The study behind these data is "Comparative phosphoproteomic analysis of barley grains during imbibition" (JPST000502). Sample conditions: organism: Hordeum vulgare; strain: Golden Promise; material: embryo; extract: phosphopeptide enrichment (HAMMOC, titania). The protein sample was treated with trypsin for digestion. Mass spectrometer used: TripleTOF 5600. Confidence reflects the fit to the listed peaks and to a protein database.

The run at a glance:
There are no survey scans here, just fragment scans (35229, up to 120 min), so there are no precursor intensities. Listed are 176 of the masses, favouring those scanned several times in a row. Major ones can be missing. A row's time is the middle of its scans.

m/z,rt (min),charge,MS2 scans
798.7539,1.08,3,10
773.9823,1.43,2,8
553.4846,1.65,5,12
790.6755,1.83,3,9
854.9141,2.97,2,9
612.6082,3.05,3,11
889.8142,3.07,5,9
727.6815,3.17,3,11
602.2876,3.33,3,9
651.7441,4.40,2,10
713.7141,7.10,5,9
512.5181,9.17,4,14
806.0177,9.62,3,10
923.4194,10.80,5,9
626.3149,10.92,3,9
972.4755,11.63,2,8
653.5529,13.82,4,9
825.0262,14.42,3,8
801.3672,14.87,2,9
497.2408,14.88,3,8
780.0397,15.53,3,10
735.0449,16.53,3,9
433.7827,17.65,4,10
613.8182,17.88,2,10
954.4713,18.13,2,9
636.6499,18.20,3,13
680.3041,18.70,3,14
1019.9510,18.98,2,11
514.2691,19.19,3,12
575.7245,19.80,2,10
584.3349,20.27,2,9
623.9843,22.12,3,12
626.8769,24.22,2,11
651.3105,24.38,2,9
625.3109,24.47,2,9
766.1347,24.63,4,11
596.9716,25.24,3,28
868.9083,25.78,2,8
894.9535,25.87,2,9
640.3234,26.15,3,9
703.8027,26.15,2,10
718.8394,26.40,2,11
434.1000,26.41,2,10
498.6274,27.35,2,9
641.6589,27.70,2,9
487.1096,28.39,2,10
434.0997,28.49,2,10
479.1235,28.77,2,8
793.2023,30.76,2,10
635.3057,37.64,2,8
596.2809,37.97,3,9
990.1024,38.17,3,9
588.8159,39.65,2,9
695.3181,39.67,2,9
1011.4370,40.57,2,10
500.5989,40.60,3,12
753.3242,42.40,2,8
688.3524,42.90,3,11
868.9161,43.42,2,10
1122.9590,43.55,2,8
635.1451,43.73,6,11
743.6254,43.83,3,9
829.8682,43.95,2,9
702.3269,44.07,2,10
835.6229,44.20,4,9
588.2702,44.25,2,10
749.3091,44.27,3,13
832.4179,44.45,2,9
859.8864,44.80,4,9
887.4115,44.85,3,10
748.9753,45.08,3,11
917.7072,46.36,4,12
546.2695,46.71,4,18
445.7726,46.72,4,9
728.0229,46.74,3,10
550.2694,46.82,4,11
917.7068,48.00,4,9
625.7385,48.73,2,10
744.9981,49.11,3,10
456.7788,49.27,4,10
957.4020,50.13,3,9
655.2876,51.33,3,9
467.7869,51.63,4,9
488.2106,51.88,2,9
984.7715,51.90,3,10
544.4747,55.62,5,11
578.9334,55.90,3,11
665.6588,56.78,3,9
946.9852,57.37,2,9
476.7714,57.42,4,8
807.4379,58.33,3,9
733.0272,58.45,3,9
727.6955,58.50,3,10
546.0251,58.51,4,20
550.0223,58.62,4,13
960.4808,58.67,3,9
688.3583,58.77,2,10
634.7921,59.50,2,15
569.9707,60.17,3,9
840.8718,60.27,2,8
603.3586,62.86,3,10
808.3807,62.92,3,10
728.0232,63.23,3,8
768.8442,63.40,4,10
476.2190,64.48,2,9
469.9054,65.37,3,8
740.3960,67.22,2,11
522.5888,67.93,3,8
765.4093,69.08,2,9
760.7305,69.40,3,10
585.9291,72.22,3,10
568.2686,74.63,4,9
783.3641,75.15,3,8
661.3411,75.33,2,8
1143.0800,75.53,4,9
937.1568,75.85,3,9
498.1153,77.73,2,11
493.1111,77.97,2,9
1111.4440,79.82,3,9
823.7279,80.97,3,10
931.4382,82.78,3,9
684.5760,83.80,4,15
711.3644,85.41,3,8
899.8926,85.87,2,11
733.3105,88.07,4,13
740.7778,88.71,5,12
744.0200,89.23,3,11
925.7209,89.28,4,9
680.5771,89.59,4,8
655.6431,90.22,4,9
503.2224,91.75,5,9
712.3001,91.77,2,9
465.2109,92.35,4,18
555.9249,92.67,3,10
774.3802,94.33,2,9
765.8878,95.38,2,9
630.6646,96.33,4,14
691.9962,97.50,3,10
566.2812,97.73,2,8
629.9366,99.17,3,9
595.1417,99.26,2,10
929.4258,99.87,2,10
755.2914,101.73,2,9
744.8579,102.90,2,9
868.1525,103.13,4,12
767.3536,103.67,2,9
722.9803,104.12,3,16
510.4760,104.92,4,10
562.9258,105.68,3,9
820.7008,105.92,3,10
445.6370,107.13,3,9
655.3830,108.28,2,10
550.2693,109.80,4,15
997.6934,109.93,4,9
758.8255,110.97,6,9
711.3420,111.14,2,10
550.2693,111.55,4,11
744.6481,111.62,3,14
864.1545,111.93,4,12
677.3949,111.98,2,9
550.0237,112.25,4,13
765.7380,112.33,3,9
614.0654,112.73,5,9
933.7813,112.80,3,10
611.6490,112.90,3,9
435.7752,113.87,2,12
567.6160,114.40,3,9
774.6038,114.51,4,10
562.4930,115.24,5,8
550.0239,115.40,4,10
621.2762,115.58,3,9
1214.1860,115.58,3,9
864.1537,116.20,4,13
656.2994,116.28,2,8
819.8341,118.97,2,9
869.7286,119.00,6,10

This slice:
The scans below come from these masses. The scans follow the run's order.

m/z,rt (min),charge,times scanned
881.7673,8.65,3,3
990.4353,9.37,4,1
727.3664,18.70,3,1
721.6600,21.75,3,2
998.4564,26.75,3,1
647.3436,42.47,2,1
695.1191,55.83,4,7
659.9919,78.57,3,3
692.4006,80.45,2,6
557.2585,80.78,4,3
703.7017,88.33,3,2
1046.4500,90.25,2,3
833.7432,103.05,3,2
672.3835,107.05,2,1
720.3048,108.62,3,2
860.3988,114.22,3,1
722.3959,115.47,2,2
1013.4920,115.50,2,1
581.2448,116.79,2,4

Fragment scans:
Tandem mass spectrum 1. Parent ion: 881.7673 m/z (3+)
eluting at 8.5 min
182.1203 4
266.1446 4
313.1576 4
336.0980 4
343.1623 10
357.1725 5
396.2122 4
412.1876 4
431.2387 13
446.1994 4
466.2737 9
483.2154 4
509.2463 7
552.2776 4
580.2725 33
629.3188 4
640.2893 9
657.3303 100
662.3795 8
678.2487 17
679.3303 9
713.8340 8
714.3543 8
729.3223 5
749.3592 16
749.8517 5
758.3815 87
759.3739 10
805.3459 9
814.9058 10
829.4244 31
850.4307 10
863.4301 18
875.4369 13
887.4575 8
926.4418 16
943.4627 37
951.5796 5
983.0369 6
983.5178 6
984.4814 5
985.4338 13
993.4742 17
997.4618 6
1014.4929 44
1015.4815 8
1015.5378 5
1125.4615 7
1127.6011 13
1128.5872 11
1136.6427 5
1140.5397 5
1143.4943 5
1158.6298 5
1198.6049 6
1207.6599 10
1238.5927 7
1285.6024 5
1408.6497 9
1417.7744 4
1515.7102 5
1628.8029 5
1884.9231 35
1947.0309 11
Leading candidate: none found

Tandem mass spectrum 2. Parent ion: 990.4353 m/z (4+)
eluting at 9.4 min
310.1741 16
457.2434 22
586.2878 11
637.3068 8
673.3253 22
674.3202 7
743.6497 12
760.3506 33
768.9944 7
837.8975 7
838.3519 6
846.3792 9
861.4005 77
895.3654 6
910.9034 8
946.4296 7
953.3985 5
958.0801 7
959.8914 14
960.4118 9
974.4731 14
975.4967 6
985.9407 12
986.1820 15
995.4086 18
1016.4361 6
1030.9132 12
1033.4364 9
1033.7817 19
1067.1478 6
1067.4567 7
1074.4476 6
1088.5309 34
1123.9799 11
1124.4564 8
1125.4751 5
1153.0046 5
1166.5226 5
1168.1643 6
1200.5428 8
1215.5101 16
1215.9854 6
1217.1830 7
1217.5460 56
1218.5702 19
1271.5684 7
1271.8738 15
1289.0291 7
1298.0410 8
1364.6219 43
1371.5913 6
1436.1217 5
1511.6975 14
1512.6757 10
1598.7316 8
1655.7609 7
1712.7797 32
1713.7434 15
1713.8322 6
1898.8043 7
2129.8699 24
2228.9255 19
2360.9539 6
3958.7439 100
Leading candidate: RTSS[Phospho]GRVETTTDSESDEAASVGGSFFENLTSSEFYK (20%); alternatively RTS[Phospho]SGRVETTTDSESDEAASVGGSFFENLTSSEFYK (20%); alternatively RTSSGRVETT[Phospho]TDSESDEAASVGGSFFENLTSSEFYK (15%); alternatively RTSSGRVET[Phospho]TTDSESDEAASVGGSFFENLTSSEFYK (15%); alternatively another sequence or form (30%)
The site of the modification is ambiguous.
Fragment assignments under the best match: [(310.1741, "y2"), (457.2434, "y3"), (586.2878, "y4"), (637.3068, "b12-H3PO4(2+)"), (673.3253, "y5"), (674.3202, "y11-NH3(2+)"), (760.3506, "y6"), (846.3792, "b16-H3PO4(2+)"), (861.4005, "y7"), (895.3654, "b16(2+)"), (910.9034, "b17-H3PO4(2+)"), (946.4296, "b18-H3PO4(2+)"), (959.8914, "b17(2+)"), (974.4731, "y8"), (985.9407, "precursor-H2O(4+)"), (986.1820, "precursor-NH3(4+)"), (995.4086, "b18(2+)"), (1030.9132, "b19(2+)"), (1033.4364, "b29(3+)"), (1067.1478, "b30(3+)"), (1074.4476, "b20(2+)"), (1088.5309, "y9"), (1123.9799, "b21(2+)"), (1168.1643, "b33(3+)"), (1200.5428, "y10-NH3"), (1215.5101, "b24-H2O(2+)"), (1215.9854, "b24-NH3(2+)"), (1217.1830, "b34(3+)"), (1217.5460, "y10"), (1289.0291, "b25-H2O(2+)"), (1298.0410, "b25(2+)"), (1364.6219, "y11"), (1371.5913, "b12"), (1436.1217, "b27(2+)"), (1511.6975, "y12"), (1598.7316, "y13"), (1655.7609, "y14"), (1712.7797, "y15"), (2129.8699, "b20-H2O"), (2228.9255, "b21-H2O"), (2360.9539, "b23")]

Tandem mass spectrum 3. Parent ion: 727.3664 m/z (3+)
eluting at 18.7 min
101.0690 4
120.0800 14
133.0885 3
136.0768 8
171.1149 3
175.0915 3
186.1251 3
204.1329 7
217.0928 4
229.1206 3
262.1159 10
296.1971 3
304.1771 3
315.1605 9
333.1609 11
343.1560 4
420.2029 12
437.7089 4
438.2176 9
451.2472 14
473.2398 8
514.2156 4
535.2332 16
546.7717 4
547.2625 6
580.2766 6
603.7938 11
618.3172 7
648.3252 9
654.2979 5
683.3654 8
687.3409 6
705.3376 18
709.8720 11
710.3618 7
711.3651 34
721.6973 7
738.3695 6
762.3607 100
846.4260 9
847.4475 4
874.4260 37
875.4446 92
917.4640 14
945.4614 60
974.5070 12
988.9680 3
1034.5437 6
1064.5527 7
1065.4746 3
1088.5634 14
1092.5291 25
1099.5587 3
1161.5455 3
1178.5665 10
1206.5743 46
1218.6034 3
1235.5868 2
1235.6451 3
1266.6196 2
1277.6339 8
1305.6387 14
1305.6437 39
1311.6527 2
Leading candidate: RFFPYYAFNVLGGLDSEGK (99%)
Fragment assignments: [(120.0800, "imm F"), (136.0768, "imm Y"), (171.1149, "int(LG)"), (186.1251, "y2-H2O"), (204.1329, "y2"), (229.1206, "int(LD)"), (304.1771, "b2"), (315.1605, "y3-H2O"), (420.2029, "y4"), (437.7089, "b6(2+)"), (451.2472, "b3"), (473.2398, "b7(2+)"), (535.2332, "y5"), (546.7717, "b8(2+)"), (603.7938, "b9(2+)"), (618.3172, "y12(2+)"), (648.3252, "y6"), (683.3654, "a5"), (687.3409, "y7-H2O"), (705.3376, "y7"), (709.8720, "b11(2+)"), (711.3651, "b5"), (721.6973, "precursor-NH3(3+)"), (738.3695, "b12(2+)"), (762.3607, "y8"), (846.4260, "a6"), (874.4260, "b6"), (875.4446, "y9"), (917.4640, "a7"), (945.4614, "b7"), (974.5070, "y10"), (988.9680, "b17(2+)"), (1088.5634, "y11"), (1092.5291, "b8"), (1206.5743, "b9"), (1218.6034, "y12-NH3"), (1235.6451, "y12"), (1305.6437, "b10")]

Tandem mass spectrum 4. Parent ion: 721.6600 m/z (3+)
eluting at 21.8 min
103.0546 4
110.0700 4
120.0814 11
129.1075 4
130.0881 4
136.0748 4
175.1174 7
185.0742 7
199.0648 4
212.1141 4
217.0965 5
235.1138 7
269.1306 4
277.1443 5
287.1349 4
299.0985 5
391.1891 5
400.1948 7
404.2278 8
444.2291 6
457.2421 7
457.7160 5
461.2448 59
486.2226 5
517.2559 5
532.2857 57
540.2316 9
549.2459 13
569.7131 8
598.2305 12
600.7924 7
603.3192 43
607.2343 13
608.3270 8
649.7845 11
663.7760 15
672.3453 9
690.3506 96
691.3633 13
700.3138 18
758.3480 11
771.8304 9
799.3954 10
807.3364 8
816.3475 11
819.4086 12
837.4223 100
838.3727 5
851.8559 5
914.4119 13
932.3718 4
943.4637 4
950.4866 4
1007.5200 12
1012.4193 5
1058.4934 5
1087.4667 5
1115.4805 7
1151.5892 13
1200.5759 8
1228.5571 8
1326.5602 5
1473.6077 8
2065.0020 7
Leading candidate: HRYSSS[Phospho]VDGSGLFSAAGSAAR (40%); alternatively HRYSS[Phospho]SVDGSGLFSAAGSAAR (30%); alternatively HRYS[Phospho]SSVDGSGLFSAAGSAAR (30%)
The site of the modification is ambiguous.
Fragment assignments under the best match: [(110.0700, "imm H"), (120.0814, "imm F"), (136.0748, "imm Y"), (175.1174, "y1"), (277.1443, "b2-NH3"), (287.1349, "int(SAAG)"), (400.1948, "b7-H3PO4(2+)"), (404.2278, "y4"), (457.7160, "b8-H3PO4(2+)"), (461.2448, "y5"), (486.2226, "b9-H3PO4(2+)"), (532.2857, "y6"), (569.7131, "b10-H2O(2+)"), (598.2305, "b11-H2O(2+)"), (603.3192, "y7"), (607.2343, "b11(2+)"), (663.7760, "b12(2+)"), (672.3453, "y8-H2O"), (690.3506, "y8"), (700.3138, "b6-H3PO4"), (771.8304, "b14-H2O(2+)"), (799.3954, "b7-H3PO4"), (807.3364, "b15-H2O(2+)"), (816.3475, "b15(2+)"), (819.4086, "y9-H2O"), (837.4223, "y9"), (851.8559, "b16(2+)"), (914.4119, "b8-H3PO4"), (950.4866, "y10"), (1007.5200, "y11"), (1115.4805, "b11-H3PO4"), (1151.5892, "y13"), (1228.5571, "b12-H3PO4"), (1326.5602, "b12"), (1473.6077, "b13")]

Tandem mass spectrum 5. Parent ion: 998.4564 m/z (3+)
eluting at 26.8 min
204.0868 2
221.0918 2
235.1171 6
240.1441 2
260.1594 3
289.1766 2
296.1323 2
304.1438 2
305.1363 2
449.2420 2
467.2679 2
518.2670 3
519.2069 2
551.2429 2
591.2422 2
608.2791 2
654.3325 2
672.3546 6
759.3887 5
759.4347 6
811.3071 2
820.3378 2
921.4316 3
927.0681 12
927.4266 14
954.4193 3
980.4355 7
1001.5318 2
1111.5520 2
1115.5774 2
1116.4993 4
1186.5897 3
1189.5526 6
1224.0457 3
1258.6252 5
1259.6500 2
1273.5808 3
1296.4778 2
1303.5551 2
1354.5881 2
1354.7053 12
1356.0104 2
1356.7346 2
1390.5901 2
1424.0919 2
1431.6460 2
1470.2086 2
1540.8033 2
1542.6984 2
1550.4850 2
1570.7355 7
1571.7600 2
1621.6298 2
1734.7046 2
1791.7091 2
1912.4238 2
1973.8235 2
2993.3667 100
Leading candidate: TLPHS[Phospho]PDVNSTGHSEPAANLESPLGEEK (85%); alternatively another sequence or form (15%)
Fragment assignments: [(449.2420, "b4"), (518.2670, "b5-H3PO4"), (672.3546, "y6"), (759.3887, "y7"), (820.3378, "b15(2+)"), (1001.5318, "y9"), (1115.5774, "y10"), (1186.5897, "y11"), (1189.5526, "y23(2+)"), (1224.0457, "y24-H3PO4(2+)"), (1354.7053, "y13"), (1570.7355, "y15")]

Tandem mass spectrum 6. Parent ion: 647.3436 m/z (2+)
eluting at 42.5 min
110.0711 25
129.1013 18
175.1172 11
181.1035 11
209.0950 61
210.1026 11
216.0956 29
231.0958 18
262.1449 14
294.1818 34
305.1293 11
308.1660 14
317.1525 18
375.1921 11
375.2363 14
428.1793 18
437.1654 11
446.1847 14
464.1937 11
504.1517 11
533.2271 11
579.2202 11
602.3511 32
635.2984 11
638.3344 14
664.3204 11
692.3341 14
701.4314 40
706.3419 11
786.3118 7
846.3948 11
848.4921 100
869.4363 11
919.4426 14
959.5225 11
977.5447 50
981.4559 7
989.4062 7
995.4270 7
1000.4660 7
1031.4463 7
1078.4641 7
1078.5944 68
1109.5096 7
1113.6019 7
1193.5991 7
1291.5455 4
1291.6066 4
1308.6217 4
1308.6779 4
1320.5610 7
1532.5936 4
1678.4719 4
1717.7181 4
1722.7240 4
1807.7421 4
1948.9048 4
Leading candidate: TNTEFVQVLSR (99%)
Fragment assignments: [(175.1172, "y1"), (216.0956, "b2"), (231.0958, "int(TE)"), (262.1449, "y2"), (375.2363, "y3"), (428.1793, "b4-H2O"), (446.1847, "b4"), (602.3511, "y5"), (638.3344, "precursor-H2O(2+)"), (664.3204, "a6"), (692.3341, "b6"), (701.4314, "y6"), (848.4921, "y7"), (919.4426, "b8"), (959.5225, "y8-H2O"), (977.5447, "y8"), (1078.5944, "y9")]

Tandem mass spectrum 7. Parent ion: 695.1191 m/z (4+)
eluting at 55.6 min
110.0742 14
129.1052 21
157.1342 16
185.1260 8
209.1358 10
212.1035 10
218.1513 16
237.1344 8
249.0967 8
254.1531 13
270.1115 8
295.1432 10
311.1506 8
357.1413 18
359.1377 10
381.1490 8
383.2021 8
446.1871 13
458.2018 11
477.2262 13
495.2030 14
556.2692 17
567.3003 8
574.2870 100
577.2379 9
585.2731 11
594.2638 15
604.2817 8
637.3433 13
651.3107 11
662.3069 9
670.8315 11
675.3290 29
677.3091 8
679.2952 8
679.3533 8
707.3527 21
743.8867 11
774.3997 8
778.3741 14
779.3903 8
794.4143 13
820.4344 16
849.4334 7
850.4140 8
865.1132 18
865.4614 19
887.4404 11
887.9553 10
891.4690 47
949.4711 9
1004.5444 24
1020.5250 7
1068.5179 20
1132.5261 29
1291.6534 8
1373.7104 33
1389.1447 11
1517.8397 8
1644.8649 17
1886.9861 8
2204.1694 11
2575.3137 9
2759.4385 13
Leading candidate: ALNDQHVLLEGTLLKPNM[Oxidation]VTPGSDAK (99%)
Fragment assignments: [(110.0742, "imm H"), (157.1342, "a2"), (185.1260, "b2"), (212.1035, "int(PN)"), (218.1513, "y2"), (237.1344, "int(HV)"), (357.1413, "int(PGSD)"), (359.1377, "int(PNM[Oxidation])"), (381.1490, "int(DQH)"), (477.2262, "y5"), (556.2692, "y6-H2O"), (567.3003, "b10(2+)"), (574.2870, "y6"), (675.3290, "y7"), (743.8867, "y14(2+)"), (774.3997, "y8"), (778.3741, "b7"), (794.4143, "y15(2+)"), (865.1132, "y24(3+)"), (887.4404, "y17(2+)"), (891.4690, "b8"), (1004.5444, "b9"), (1132.5261, "y11"), (1291.6534, "b12"), (1373.7104, "y13"), (1517.8397, "b14"), (1644.8649, "y16"), (1886.9861, "y18"), (2204.1694, "b20"), (2575.3137, "y24-H2O")]

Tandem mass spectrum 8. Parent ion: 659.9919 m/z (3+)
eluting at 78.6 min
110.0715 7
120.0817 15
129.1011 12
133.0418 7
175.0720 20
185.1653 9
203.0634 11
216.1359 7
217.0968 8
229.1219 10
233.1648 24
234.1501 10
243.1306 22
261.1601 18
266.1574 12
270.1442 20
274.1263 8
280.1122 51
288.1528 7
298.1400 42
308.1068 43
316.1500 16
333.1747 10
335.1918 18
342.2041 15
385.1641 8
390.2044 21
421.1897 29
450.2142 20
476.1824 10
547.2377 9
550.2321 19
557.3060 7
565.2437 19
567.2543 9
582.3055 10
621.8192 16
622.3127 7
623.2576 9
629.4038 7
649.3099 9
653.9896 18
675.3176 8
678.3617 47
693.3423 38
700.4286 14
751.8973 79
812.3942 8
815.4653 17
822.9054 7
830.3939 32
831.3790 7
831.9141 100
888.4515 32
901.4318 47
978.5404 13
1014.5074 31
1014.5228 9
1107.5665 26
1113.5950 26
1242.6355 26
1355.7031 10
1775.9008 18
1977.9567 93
Leading candidate: DSLC[Carbamidomethyl]FIEVIAHKDDTSK (99%)
Fragment assignments: [(110.0715, "imm H"), (120.0817, "imm F"), (129.1011, "y1-H2O"), (133.0418, "imm C(cam)"), (175.0720, "a2"), (203.0634, "b2"), (216.1359, "y2-H2O"), (217.0968, "y4-NH3(2+)"), (233.1648, "int(FI-CO)"), (261.1601, "int(FI)"), (274.1263, "y5-H2O(2+)"), (280.1122, "int(C[Carbamidomethyl]F-CO)"), (288.1528, "a3"), (298.1400, "b3-H2O"), (308.1068, "int(C[Carbamidomethyl]F)"), (316.1500, "b3"), (335.1918, "y3"), (342.2041, "int(IEV)"), (390.2044, "int(FIE)"), (421.1897, "int(LC[Carbamidomethyl]F)"), (450.2142, "y4"), (476.1824, "b4"), (547.2377, "y5-H2O"), (550.2321, "int(C[Carbamidomethyl]FIE)"), (557.3060, "y10(2+)"), (565.2437, "y5"), (621.8192, "y11(2+)"), (623.2576, "b5"), (653.9896, "precursor-H2O(3+)"), (675.3176, "y6-H2O"), (678.3617, "y12(2+)"), (693.3423, "y6"), (751.8973, "y13(2+)"), (812.3942, "y7-H2O"), (822.9054, "y14-H2O(2+)"), (830.3939, "y7"), (831.9141, "y14(2+)"), (888.4515, "y15(2+)"), (901.4318, "y8"), (1014.5228, "y9"), (1113.5950, "y10"), (1242.6355, "y11"), (1355.7031, "y12"), (1775.9008, "y15"), (1977.9567, "precursor")]

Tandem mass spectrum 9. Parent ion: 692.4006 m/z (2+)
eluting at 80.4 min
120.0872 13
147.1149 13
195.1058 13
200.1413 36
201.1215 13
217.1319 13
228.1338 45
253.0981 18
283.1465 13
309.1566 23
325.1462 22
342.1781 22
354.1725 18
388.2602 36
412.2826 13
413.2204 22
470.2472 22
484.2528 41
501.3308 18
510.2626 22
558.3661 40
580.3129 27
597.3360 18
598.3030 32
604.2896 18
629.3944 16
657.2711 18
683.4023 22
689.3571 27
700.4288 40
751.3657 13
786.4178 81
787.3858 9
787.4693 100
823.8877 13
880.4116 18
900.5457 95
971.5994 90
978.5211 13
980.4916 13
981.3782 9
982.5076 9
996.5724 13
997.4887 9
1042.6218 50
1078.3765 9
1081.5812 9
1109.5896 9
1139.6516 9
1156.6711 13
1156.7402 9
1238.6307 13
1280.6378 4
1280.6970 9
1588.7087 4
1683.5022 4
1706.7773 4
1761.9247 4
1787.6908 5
Leading candidate: NLNAALSAAGLGAIK (99%)
Fragment assignments: [(147.1149, "y1"), (200.1413, "a2"), (228.1338, "b2"), (325.1462, "b3-NH3"), (342.1781, "b3"), (388.2602, "y4"), (413.2204, "b4"), (484.2528, "b5"), (501.3308, "y5"), (558.3661, "y6"), (580.3129, "b6-NH3"), (597.3360, "b6"), (629.3944, "y7"), (683.4023, "precursor-H2O(2+)"), (700.4288, "y8"), (787.4693, "y9"), (900.5457, "y10"), (971.5994, "y11"), (978.5211, "b11-H2O"), (1042.6218, "y12"), (1139.6516, "y13-NH3"), (1156.6711, "y13")]

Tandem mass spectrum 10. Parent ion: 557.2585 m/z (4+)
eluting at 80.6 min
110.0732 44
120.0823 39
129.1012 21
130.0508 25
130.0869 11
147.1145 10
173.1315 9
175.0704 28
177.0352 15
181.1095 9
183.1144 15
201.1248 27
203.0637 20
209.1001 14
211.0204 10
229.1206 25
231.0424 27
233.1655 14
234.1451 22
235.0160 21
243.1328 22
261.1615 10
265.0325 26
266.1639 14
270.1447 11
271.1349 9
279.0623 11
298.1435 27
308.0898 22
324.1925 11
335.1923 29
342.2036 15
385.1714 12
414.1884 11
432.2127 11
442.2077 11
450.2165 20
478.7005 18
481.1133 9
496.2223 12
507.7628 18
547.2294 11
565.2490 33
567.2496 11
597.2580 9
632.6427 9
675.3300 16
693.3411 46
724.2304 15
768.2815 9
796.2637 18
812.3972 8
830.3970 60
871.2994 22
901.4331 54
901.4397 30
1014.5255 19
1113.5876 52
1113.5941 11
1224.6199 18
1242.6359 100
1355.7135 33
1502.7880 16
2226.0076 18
Relative to scan 8, the neutral mass is about 248.05 Da heavier. Recurring here: scan 8's y5, y6, y7, y8, y9, y10, y11 and y12. Moved by the same mass: that scan's b4 to 724.2304, b5 to 871.2994.
Leading candidate: DSLC[Glutathione]FIEVIAHKDDTSK (90%)
Fragment assignments: [(110.0732, "imm H"), (120.0823, "imm F"), (129.1012, "y1-H2O"), (130.0869, "y1-NH3"), (147.1145, "y1"), (175.0704, "a2"), (183.1144, "int(SL-H2O)"), (201.1248, "int(SL)"), (203.0637, "b2"), (229.1206, "int(EV)"), (233.1655, "int(FI-CO)"), (234.1451, "y2"), (243.1328, "int(IE)"), (261.1615, "int(FI)"), (266.1639, "int(HK)"), (298.1435, "b3-H2O"), (324.1925, "int(IEV-H2O)"), (335.1923, "y3"), (342.2036, "int(IEV)"), (432.2127, "y4-H2O"), (450.2165, "y4"), (507.7628, "y9(2+)"), (547.2294, "y5-H2O"), (565.2490, "y5"), (675.3300, "y15(3+)"), (693.3411, "y6"), (724.2304, "b4"), (812.3972, "y7-H2O"), (830.3970, "y7"), (871.2994, "b5"), (901.4397, "y8"), (1014.5255, "y9"), (1113.5876, "y10"), (1224.6199, "y11-H2O"), (1242.6359, "y11"), (1355.7135, "y12"), (1502.7880, "y13"), (2226.0076, "precursor")]

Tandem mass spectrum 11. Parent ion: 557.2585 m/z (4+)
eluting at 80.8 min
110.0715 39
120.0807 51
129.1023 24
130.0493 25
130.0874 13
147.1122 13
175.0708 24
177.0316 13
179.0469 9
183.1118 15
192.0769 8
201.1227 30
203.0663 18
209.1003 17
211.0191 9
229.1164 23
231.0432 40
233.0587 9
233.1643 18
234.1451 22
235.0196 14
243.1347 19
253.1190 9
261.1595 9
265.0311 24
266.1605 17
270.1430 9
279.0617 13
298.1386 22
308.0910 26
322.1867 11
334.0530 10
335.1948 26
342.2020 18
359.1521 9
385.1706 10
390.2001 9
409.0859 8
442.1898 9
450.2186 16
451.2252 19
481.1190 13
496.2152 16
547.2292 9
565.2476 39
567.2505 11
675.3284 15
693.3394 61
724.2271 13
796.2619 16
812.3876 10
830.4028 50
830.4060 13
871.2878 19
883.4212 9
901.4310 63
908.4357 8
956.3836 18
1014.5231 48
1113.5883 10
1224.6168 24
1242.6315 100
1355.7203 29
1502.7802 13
The same precursor as scan 10 and at about the same time. The peaks in common include that scan's y7, y8, y9, y10, y11, y12, y13 and y15(3+).
Leading candidate: DSLC[Glutathione]FIEVIAHKDDTSK (90%)
Fragment assignments: [(110.0715, "imm H"), (120.0807, "imm F"), (129.1023, "y1-H2O"), (130.0874, "y1-NH3"), (147.1122, "y1"), (175.0708, "a2"), (183.1118, "int(SL-H2O)"), (201.1227, "int(SL)"), (203.0663, "b2"), (229.1164, "int(EV)"), (233.1643, "int(FI-CO)"), (234.1451, "y2"), (243.1347, "int(IE)"), (261.1595, "int(FI)"), (266.1605, "int(HK)"), (298.1386, "b3-H2O"), (322.1867, "int(IAH)"), (335.1948, "y3"), (342.2020, "int(IEV)"), (390.2001, "int(FIE)"), (450.2186, "y4"), (451.2252, "y8(2+)"), (496.2152, "int(HKDD)"), (547.2292, "y5-H2O"), (565.2476, "y5"), (675.3284, "y15(3+)"), (693.3394, "y6"), (724.2271, "b4"), (812.3876, "y7-H2O"), (830.4028, "y7"), (871.2878, "b5"), (883.4212, "y8-H2O"), (901.4310, "y8"), (1014.5231, "y9"), (1113.5883, "y10"), (1224.6168, "y11-H2O"), (1242.6315, "y11"), (1355.7203, "y12"), (1502.7802, "y13")]

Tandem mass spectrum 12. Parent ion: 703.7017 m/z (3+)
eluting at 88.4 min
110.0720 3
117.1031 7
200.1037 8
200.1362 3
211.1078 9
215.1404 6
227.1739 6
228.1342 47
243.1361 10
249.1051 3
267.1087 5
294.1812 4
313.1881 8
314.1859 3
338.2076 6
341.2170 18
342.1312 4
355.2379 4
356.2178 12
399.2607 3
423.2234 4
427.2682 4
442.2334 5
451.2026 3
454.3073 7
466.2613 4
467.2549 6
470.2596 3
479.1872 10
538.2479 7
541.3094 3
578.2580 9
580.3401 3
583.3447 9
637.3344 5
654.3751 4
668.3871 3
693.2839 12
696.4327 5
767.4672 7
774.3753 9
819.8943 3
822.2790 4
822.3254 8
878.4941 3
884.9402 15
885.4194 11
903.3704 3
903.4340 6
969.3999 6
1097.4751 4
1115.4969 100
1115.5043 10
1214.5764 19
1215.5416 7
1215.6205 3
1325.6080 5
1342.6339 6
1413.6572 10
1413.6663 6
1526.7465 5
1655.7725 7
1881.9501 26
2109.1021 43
Leading candidate: VQLLEIAQVPDEHVDEFK (99%)
Fragment assignments: [(110.0720, "imm H"), (200.1037, "int(AQ)"), (200.1362, "a2"), (211.1078, "b2-NH3"), (215.1404, "int(LE-CO)"), (227.1739, "int(LL)"), (228.1342, "b2"), (243.1361, "int(LE)"), (267.1087, "int(EH)"), (294.1812, "y2"), (313.1881, "int(IAQ)"), (338.2076, "int(LLE-H2O)"), (341.2170, "b3"), (342.1312, "int(PDE)"), (356.2178, "int(LLE)"), (423.2234, "y3"), (454.3073, "b4"), (479.1872, "int(PDEH)"), (538.2479, "y4"), (578.2580, "int(PDEHV)"), (583.3447, "b5"), (693.2839, "int(PDEHVD)"), (696.4327, "b6"), (767.4672, "b7"), (774.3753, "y6"), (819.8943, "y14-NH3(2+)"), (878.4941, "b8-NH3"), (884.9402, "y15(2+)"), (885.4194, "y7-H2O"), (903.4340, "y7"), (1097.4751, "y9-H2O"), (1115.4969, "y9"), (1214.5764, "y10"), (1325.6080, "y11-NH3"), (1342.6339, "y11"), (1413.6663, "y12"), (1526.7465, "y13"), (1655.7725, "y14"), (1881.9501, "y16")]

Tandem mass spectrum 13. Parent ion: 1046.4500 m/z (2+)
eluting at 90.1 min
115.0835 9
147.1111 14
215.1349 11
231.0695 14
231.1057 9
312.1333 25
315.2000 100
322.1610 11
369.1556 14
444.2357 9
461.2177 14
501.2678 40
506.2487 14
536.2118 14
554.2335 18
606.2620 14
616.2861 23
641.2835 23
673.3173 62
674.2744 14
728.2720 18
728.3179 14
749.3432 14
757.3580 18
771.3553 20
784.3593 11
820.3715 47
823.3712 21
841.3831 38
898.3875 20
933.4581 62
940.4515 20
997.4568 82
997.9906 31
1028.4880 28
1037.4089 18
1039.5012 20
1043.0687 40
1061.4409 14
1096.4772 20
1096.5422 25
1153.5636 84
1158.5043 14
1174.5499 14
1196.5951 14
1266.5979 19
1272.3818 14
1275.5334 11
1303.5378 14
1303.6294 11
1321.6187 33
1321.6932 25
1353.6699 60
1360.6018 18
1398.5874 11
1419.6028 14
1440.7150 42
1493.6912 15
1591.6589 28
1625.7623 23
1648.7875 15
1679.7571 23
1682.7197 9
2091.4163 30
Leading candidate: GGS[Phospho]AGGGQSSLGYLFGDGEPAK (99%)
Fragment assignments: [(147.1111, "y1"), (312.1333, "b5-H3PO4"), (315.2000, "y3"), (369.1556, "b6-H3PO4"), (501.2678, "y5"), (554.2335, "b8-H3PO4"), (616.2861, "y6"), (673.3173, "y7"), (820.3715, "y8"), (841.3831, "b11-H3PO4"), (898.3875, "b12-H3PO4"), (933.4581, "y9"), (940.4515, "y20-H3PO4(2+)"), (997.4568, "precursor-H3PO4(2+)"), (1096.5422, "y10"), (1153.5636, "y11"), (1174.5499, "b14-H3PO4"), (1321.6187, "b15-H3PO4"), (1353.6699, "y13"), (1419.6028, "b15"), (1440.7150, "y14"), (1493.6912, "b17-H3PO4"), (1591.6589, "b17"), (1625.7623, "y16"), (1679.7571, "b19-H3PO4")]

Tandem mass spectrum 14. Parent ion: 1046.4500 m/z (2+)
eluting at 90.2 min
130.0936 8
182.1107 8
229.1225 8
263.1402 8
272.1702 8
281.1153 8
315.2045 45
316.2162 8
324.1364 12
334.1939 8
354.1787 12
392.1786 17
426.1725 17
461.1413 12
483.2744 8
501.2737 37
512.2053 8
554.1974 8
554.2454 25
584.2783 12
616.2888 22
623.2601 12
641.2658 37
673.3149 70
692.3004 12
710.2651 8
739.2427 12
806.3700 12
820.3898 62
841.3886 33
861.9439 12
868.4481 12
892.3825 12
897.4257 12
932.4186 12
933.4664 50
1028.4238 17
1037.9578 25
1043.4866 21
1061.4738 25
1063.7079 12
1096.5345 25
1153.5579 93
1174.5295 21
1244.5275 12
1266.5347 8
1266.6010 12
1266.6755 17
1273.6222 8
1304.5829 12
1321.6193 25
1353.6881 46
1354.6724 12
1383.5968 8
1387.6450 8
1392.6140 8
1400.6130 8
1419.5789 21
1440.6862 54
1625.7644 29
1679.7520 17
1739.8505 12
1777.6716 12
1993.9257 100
The same precursor as scan 13 and at about the same time. The peaks in common include scan 13's y7, y8, y9, y10, y11, y13, y14 and y16.
Leading candidate: GGS[Phospho]AGGGQSSLGYLFGDGEPAK (99%)
Fragment assignments: [(315.2045, "y3"), (426.1725, "b7-H3PO4"), (501.2737, "y5"), (616.2888, "y6"), (641.2658, "b9-H3PO4"), (673.3149, "y7"), (739.2427, "b9"), (820.3898, "y8"), (841.3886, "b11-H3PO4"), (897.4257, "y19-NH3(2+)"), (933.4664, "y9"), (1037.9578, "precursor-NH3(2+)"), (1061.4738, "b13-H3PO4"), (1096.5345, "y10"), (1153.5579, "y11"), (1174.5295, "b14-H3PO4"), (1321.6193, "b15-H3PO4"), (1353.6881, "y13"), (1419.5789, "b15"), (1440.6862, "y14"), (1625.7644, "y16"), (1679.7520, "b19-H3PO4"), (1739.8505, "y18"), (1777.6716, "b19")]

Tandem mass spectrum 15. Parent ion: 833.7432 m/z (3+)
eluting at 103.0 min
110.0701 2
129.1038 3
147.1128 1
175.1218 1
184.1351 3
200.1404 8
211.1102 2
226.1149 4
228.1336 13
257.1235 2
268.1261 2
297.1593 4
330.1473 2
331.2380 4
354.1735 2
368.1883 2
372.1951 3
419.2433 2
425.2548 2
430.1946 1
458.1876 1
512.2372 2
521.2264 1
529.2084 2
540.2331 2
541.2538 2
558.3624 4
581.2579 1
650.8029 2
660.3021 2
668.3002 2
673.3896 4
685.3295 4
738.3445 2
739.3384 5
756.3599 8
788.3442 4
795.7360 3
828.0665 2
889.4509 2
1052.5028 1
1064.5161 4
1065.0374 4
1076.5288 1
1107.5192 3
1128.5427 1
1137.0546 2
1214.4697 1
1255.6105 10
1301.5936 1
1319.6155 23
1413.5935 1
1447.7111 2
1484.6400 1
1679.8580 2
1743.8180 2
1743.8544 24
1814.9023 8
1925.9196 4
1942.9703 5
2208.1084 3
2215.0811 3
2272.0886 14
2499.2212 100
Leading candidate: NLGSGQQAPQAKPDAM[Oxidation]TDDQVALK (99%)
Fragment assignments: [(129.1038, "y1-H2O"), (147.1128, "y1"), (200.1404, "a2"), (211.1102, "b2-NH3"), (228.1336, "b2"), (257.1235, "int(QQ)"), (268.1261, "b3-NH3"), (331.2380, "y3"), (354.1735, "b4-H2O"), (372.1951, "b4"), (458.1876, "int(DDQV)"), (540.2331, "b6-NH3"), (558.3624, "y5"), (660.3021, "y12(2+)"), (668.3002, "b7-NH3"), (673.3896, "y6"), (685.3295, "b7"), (738.3445, "b8-H2O"), (739.3384, "b8-NH3"), (756.3599, "b8"), (828.0665, "precursor-NH3(3+)"), (889.4509, "y8"), (1052.5028, "b11"), (1064.5161, "y20(2+)"), (1107.5192, "y10"), (1255.6105, "y12-CH4SO"), (1301.5936, "y12-H2O"), (1319.6155, "y12"), (1447.7111, "y13"), (1679.8580, "y16-CH4SO"), (1743.8544, "y16"), (1814.9023, "y17"), (1925.9196, "y18-NH3"), (1942.9703, "y18"), (2215.0811, "y21"), (2272.0886, "y22"), (2499.2212, "precursor")]

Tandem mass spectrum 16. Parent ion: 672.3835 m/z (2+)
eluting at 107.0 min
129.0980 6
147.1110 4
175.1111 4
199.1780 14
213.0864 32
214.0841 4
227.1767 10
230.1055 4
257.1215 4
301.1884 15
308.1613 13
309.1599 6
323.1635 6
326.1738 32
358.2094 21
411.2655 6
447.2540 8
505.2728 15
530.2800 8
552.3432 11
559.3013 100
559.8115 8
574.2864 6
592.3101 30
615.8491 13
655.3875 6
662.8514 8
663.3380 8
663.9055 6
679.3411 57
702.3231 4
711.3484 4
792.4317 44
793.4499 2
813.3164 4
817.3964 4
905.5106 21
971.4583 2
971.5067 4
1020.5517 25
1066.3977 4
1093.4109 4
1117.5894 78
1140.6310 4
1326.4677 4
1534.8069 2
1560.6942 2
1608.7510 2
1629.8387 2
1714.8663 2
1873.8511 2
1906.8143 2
Leading candidate: LLPDIISSFGPGK (99%)
Fragment assignments: [(147.1110, "y1"), (199.1780, "a2"), (213.0864, "int(PD)"), (227.1767, "b2"), (301.1884, "y3"), (326.1738, "int(LPD)"), (358.2094, "y4"), (505.2728, "y5"), (552.3432, "b5"), (559.3013, "y11(2+)"), (592.3101, "y6"), (615.8491, "y12(2+)"), (679.3411, "y7"), (792.4317, "y8"), (905.5106, "y9"), (1020.5517, "y10"), (1117.5894, "y11"), (1140.6310, "b11")]

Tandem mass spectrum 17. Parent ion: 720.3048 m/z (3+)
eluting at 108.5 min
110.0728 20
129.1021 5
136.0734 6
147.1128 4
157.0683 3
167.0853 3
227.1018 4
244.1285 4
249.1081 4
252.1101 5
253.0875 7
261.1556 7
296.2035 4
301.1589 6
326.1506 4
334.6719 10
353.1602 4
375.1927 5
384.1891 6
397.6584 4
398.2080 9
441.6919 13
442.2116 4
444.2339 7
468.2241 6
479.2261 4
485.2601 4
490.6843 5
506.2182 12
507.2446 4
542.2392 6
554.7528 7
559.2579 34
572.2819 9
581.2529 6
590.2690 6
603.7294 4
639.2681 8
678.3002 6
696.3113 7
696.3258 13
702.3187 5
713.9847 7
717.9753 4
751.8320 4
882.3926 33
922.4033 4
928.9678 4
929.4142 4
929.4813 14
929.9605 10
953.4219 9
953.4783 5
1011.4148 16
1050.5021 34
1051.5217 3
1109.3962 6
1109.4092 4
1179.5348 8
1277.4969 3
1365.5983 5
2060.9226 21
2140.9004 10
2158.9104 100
Leading candidate: RAFS[Phospho]DHADEPAYFSSHNK (99%)
Fragment assignments: [(110.0728, "imm H"), (129.1021, "y1-H2O"), (136.0734, "imm Y"), (147.1128, "y1"), (227.1018, "int(EP)"), (244.1285, "y2-NH3"), (252.1101, "int(HN)"), (261.1556, "y2"), (384.1891, "b7-H3PO4(2+)"), (397.6584, "b6(2+)"), (398.2080, "y3"), (441.6919, "b8-H3PO4(2+)"), (444.2339, "b4-H3PO4"), (468.2241, "y4-NH3"), (479.2261, "int(PAYF)"), (490.6843, "b8(2+)"), (506.2182, "b9-H3PO4(2+)"), (554.7528, "b10-H3PO4(2+)"), (559.2579, "b5-H3PO4"), (572.2819, "y5"), (590.2690, "y10(2+)"), (603.7294, "b10(2+)"), (639.2681, "y11-NH3(2+)"), (696.3258, "b6-H3PO4"), (702.3187, "y6-NH3"), (751.8320, "y13(2+)"), (882.3926, "b8-H3PO4"), (1011.4148, "b9-H3PO4"), (1050.5021, "y9"), (1109.4092, "b9"), (1179.5348, "y10"), (1277.4969, "b11"), (1365.5983, "y12")]

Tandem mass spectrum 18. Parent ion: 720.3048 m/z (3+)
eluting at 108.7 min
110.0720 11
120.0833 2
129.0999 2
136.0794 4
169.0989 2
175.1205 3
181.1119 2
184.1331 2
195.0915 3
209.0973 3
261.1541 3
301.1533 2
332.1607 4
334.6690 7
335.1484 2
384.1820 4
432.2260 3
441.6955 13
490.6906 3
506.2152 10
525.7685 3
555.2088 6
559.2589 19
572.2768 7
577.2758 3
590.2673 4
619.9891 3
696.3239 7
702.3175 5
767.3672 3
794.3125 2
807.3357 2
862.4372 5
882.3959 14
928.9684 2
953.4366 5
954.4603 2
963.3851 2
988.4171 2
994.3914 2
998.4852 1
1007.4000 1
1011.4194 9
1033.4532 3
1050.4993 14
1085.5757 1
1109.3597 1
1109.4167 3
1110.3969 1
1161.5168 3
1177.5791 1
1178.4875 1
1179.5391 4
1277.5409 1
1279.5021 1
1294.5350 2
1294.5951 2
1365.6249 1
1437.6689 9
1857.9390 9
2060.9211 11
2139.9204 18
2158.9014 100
The same precursor as scan 17 and at about the same time. Shared peaks include that scan's b8(2+), b9, y2, y5, y9, y10, y10(2+) and y12.
Leading candidate: RAFS[Phospho]DHADEPAYFSSHNK (99%)
Fragment assignments: [(110.0720, "imm H"), (120.0833, "imm F"), (169.0989, "int(PA)"), (261.1541, "y2"), (332.1607, "int(PAY)"), (384.1820, "b7-H3PO4(2+)"), (441.6955, "b8-H3PO4(2+)"), (490.6906, "b8(2+)"), (506.2152, "b9-H3PO4(2+)"), (555.2088, "b9(2+)"), (559.2589, "b5-H3PO4"), (572.2768, "y5"), (590.2673, "y10(2+)"), (696.3239, "b6-H3PO4"), (702.3175, "y6-NH3"), (767.3672, "b7-H3PO4"), (794.3125, "b6"), (882.3959, "y7"), (953.4366, "y8"), (1011.4194, "b9-H3PO4"), (1033.4532, "y9-NH3"), (1050.4993, "y9"), (1109.4167, "b9"), (1161.5168, "y10-H2O"), (1179.5391, "y10"), (1277.5409, "y11-NH3"), (1294.5951, "y11"), (1365.6249, "y12"), (2158.9014, "precursor")]

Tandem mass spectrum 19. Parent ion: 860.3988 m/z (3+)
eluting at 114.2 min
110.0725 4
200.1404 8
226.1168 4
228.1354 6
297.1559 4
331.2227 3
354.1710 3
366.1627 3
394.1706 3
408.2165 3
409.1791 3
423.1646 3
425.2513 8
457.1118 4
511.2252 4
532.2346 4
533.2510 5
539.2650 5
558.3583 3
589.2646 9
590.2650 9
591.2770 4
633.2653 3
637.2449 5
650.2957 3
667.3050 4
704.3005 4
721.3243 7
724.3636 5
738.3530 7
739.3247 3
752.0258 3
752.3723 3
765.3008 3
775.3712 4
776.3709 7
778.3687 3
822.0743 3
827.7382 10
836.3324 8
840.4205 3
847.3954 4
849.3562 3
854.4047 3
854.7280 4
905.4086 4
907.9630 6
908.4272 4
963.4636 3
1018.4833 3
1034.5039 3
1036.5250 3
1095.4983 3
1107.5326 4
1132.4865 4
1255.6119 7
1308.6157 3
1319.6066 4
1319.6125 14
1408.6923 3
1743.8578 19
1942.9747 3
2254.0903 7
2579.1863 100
Relative to scan 15, this peptide measures about 79.97 Da heavier. The peaks in common include scan 15's b2, y5, y10, y12, y16 and y18. Shifted by that mass: that scan's b7 to 765.3008, b8 to 836.3324, b11 to 1132.4865.
Leading candidate: NLGS[Phospho]GQQAPQAKPDAM[Oxidation]TDDQVALK (90%)
Fragment assignments: [(200.1404, "a2"), (228.1354, "b2"), (297.1559, "int(QAP)"), (354.1710, "b4-H3PO4"), (425.2513, "int(PQAK)"), (539.2650, "b6-H3PO4"), (558.3583, "y5"), (637.2449, "b6"), (667.3050, "b7-H3PO4"), (724.3636, "y13(2+)"), (738.3530, "b8-H3PO4"), (765.3008, "b7"), (827.7382, "precursor-H3PO4(3+)"), (836.3324, "b8"), (847.3954, "b17-H3PO4(2+)"), (854.4047, "precursor-H2O(3+)"), (854.7280, "precursor-NH3(3+)"), (907.9630, "y17(2+)"), (963.4636, "b10-H3PO4"), (1018.4833, "y9-H2O"), (1034.5039, "b11-H3PO4"), (1107.5326, "y10"), (1132.4865, "b11"), (1319.6125, "y12"), (1743.8578, "y16"), (1942.9747, "y18"), (2254.0903, "y22-H3PO4"), (2579.1863, "precursor")]

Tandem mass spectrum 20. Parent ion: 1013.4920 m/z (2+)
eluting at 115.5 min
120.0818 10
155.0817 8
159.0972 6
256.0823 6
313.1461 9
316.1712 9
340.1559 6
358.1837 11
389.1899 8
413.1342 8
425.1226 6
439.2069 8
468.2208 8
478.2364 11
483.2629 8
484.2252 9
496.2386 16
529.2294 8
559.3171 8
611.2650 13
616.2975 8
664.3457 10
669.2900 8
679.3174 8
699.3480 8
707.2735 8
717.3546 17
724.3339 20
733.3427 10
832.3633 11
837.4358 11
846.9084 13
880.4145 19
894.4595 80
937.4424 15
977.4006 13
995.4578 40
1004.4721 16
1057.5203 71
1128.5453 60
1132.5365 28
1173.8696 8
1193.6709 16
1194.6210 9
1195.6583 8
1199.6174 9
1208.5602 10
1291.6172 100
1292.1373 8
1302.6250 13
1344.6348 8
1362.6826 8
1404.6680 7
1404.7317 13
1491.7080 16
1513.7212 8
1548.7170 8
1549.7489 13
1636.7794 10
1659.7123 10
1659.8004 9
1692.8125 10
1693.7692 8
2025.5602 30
Leading candidate: FSVGSGSLYAYGILDEGYK (99%)
Fragment assignments: [(120.0818, "imm F"), (316.1712, "b3-H2O"), (478.2364, "b5"), (496.2386, "y4"), (611.2650, "y5"), (717.3546, "b8-H2O"), (837.4358, "y7"), (846.9084, "y16(2+)"), (880.4145, "b9-H2O"), (894.4595, "y8"), (1004.4721, "precursor-H2O(2+)"), (1057.5203, "y9"), (1128.5453, "y10"), (1132.5365, "b11"), (1291.6172, "y11"), (1302.6250, "b13"), (1404.7317, "y12"), (1491.7080, "y13"), (1659.8004, "b16"), (1692.8125, "y16")]

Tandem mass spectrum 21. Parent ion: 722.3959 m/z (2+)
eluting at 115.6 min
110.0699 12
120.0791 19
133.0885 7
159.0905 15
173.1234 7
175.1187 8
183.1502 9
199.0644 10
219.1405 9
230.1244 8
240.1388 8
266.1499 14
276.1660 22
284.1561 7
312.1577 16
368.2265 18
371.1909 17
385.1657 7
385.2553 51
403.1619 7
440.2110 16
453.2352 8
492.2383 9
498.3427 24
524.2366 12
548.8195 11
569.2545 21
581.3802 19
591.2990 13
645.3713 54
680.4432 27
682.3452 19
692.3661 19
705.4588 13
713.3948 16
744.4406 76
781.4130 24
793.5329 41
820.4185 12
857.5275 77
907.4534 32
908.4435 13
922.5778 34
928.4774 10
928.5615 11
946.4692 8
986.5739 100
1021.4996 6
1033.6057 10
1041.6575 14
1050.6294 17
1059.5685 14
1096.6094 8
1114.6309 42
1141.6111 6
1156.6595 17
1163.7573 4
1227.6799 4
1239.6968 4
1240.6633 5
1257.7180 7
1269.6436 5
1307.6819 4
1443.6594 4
Leading candidate: ESLQELVM[Oxidation]LPLR (99%)
Fragment assignments: [(175.1187, "y1"), (312.1577, "b3-H2O"), (368.2265, "y3-NH3"), (371.1909, "int(LQE)"), (385.2553, "y3"), (440.2110, "b4-H2O"), (498.3427, "y4"), (548.8195, "y9-H2O(2+)"), (569.2545, "b5-H2O"), (581.3802, "y5-CH4SO"), (645.3713, "y5"), (680.4432, "y6-CH4SO"), (682.3452, "b6-H2O"), (713.3948, "precursor-H2O(2+)"), (744.4406, "y6"), (781.4130, "b7-H2O"), (793.5329, "y7-CH4SO"), (857.5275, "y7"), (922.5778, "y8-CH4SO"), (946.4692, "b8"), (986.5739, "y8"), (1050.6294, "y9-CH4SO"), (1096.6094, "y9-H2O"), (1114.6309, "y9")]

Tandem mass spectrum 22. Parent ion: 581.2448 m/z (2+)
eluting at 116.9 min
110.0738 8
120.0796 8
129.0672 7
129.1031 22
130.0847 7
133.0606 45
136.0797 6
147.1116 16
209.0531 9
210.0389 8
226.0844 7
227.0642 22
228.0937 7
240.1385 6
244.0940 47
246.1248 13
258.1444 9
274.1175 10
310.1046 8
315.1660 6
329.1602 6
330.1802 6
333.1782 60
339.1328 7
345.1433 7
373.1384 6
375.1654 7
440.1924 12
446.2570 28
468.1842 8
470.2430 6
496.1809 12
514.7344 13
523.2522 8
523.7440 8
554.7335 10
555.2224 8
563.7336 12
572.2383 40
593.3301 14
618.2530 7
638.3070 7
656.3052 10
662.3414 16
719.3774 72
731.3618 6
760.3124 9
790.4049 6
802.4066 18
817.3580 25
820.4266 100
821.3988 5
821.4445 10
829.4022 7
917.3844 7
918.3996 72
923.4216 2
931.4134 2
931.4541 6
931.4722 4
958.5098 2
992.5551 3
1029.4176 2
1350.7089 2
Leading candidate: DQTGS[Phospho]FLGEK (99%)
Fragment assignments: [(120.0796, "imm F"), (129.1031, "y1-H2O"), (130.0847, "y1-NH3"), (147.1116, "y1"), (226.0844, "b2-H2O"), (227.0642, "b2-NH3"), (244.0940, "b2"), (258.1444, "y2-H2O"), (315.1660, "y3-H2O"), (333.1782, "y3"), (345.1433, "b3"), (446.2570, "y4"), (514.7344, "y9-H2O(2+)"), (572.2383, "precursor-H2O(2+)"), (593.3301, "y5"), (618.2530, "b6-H3PO4"), (662.3414, "y6-H3PO4"), (719.3774, "y7-H3PO4"), (817.3580, "y7"), (820.4266, "y8-H3PO4"), (917.3844, "b9-H3PO4"), (918.3996, "y8"), (1029.4176, "y9-NH3")]

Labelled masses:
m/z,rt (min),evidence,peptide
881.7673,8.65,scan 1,unknown
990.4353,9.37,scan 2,RTSS[Phospho]GRVETTTDSESDEAASVGGSFFENLTSSEFYK (only a guess)
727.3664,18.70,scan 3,RFFPYYAFNVLGGLDSEGK
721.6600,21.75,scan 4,HRYSSS[Phospho]VDGSGLFSAAGSAAR (site uncertain)
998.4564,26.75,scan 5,TLPHS[Phospho]PDVNSTGHSEPAANLESPLGEEK
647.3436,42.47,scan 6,TNTEFVQVLSR
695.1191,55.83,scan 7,ALNDQHVLLEGTLLKPNM[Oxidation]VTPGSDAK
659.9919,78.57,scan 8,DSLC[Carbamidomethyl]FIEVIAHKDDTSK
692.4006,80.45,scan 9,NLNAALSAAGLGAIK
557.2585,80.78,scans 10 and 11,DSLC[Glutathione]FIEVIAHKDDTSK
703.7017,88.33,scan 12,VQLLEIAQVPDEHVDEFK
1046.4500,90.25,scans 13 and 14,GGS[Phospho]AGGGQSSLGYLFGDGEPAK
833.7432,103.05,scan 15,NLGSGQQAPQAKPDAM[Oxidation]TDDQVALK
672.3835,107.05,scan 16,LLPDIISSFGPGK
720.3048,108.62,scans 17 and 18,RAFS[Phospho]DHADEPAYFSSHNK
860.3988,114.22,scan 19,NLGS[Phospho]GQQAPQAKPDAM[Oxidation]TDDQVALK
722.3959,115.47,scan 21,ESLQELVM[Oxidation]LPLR
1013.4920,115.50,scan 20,FSVGSGSLYAYGILDEGYK
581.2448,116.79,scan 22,DQTGS[Phospho]FLGEK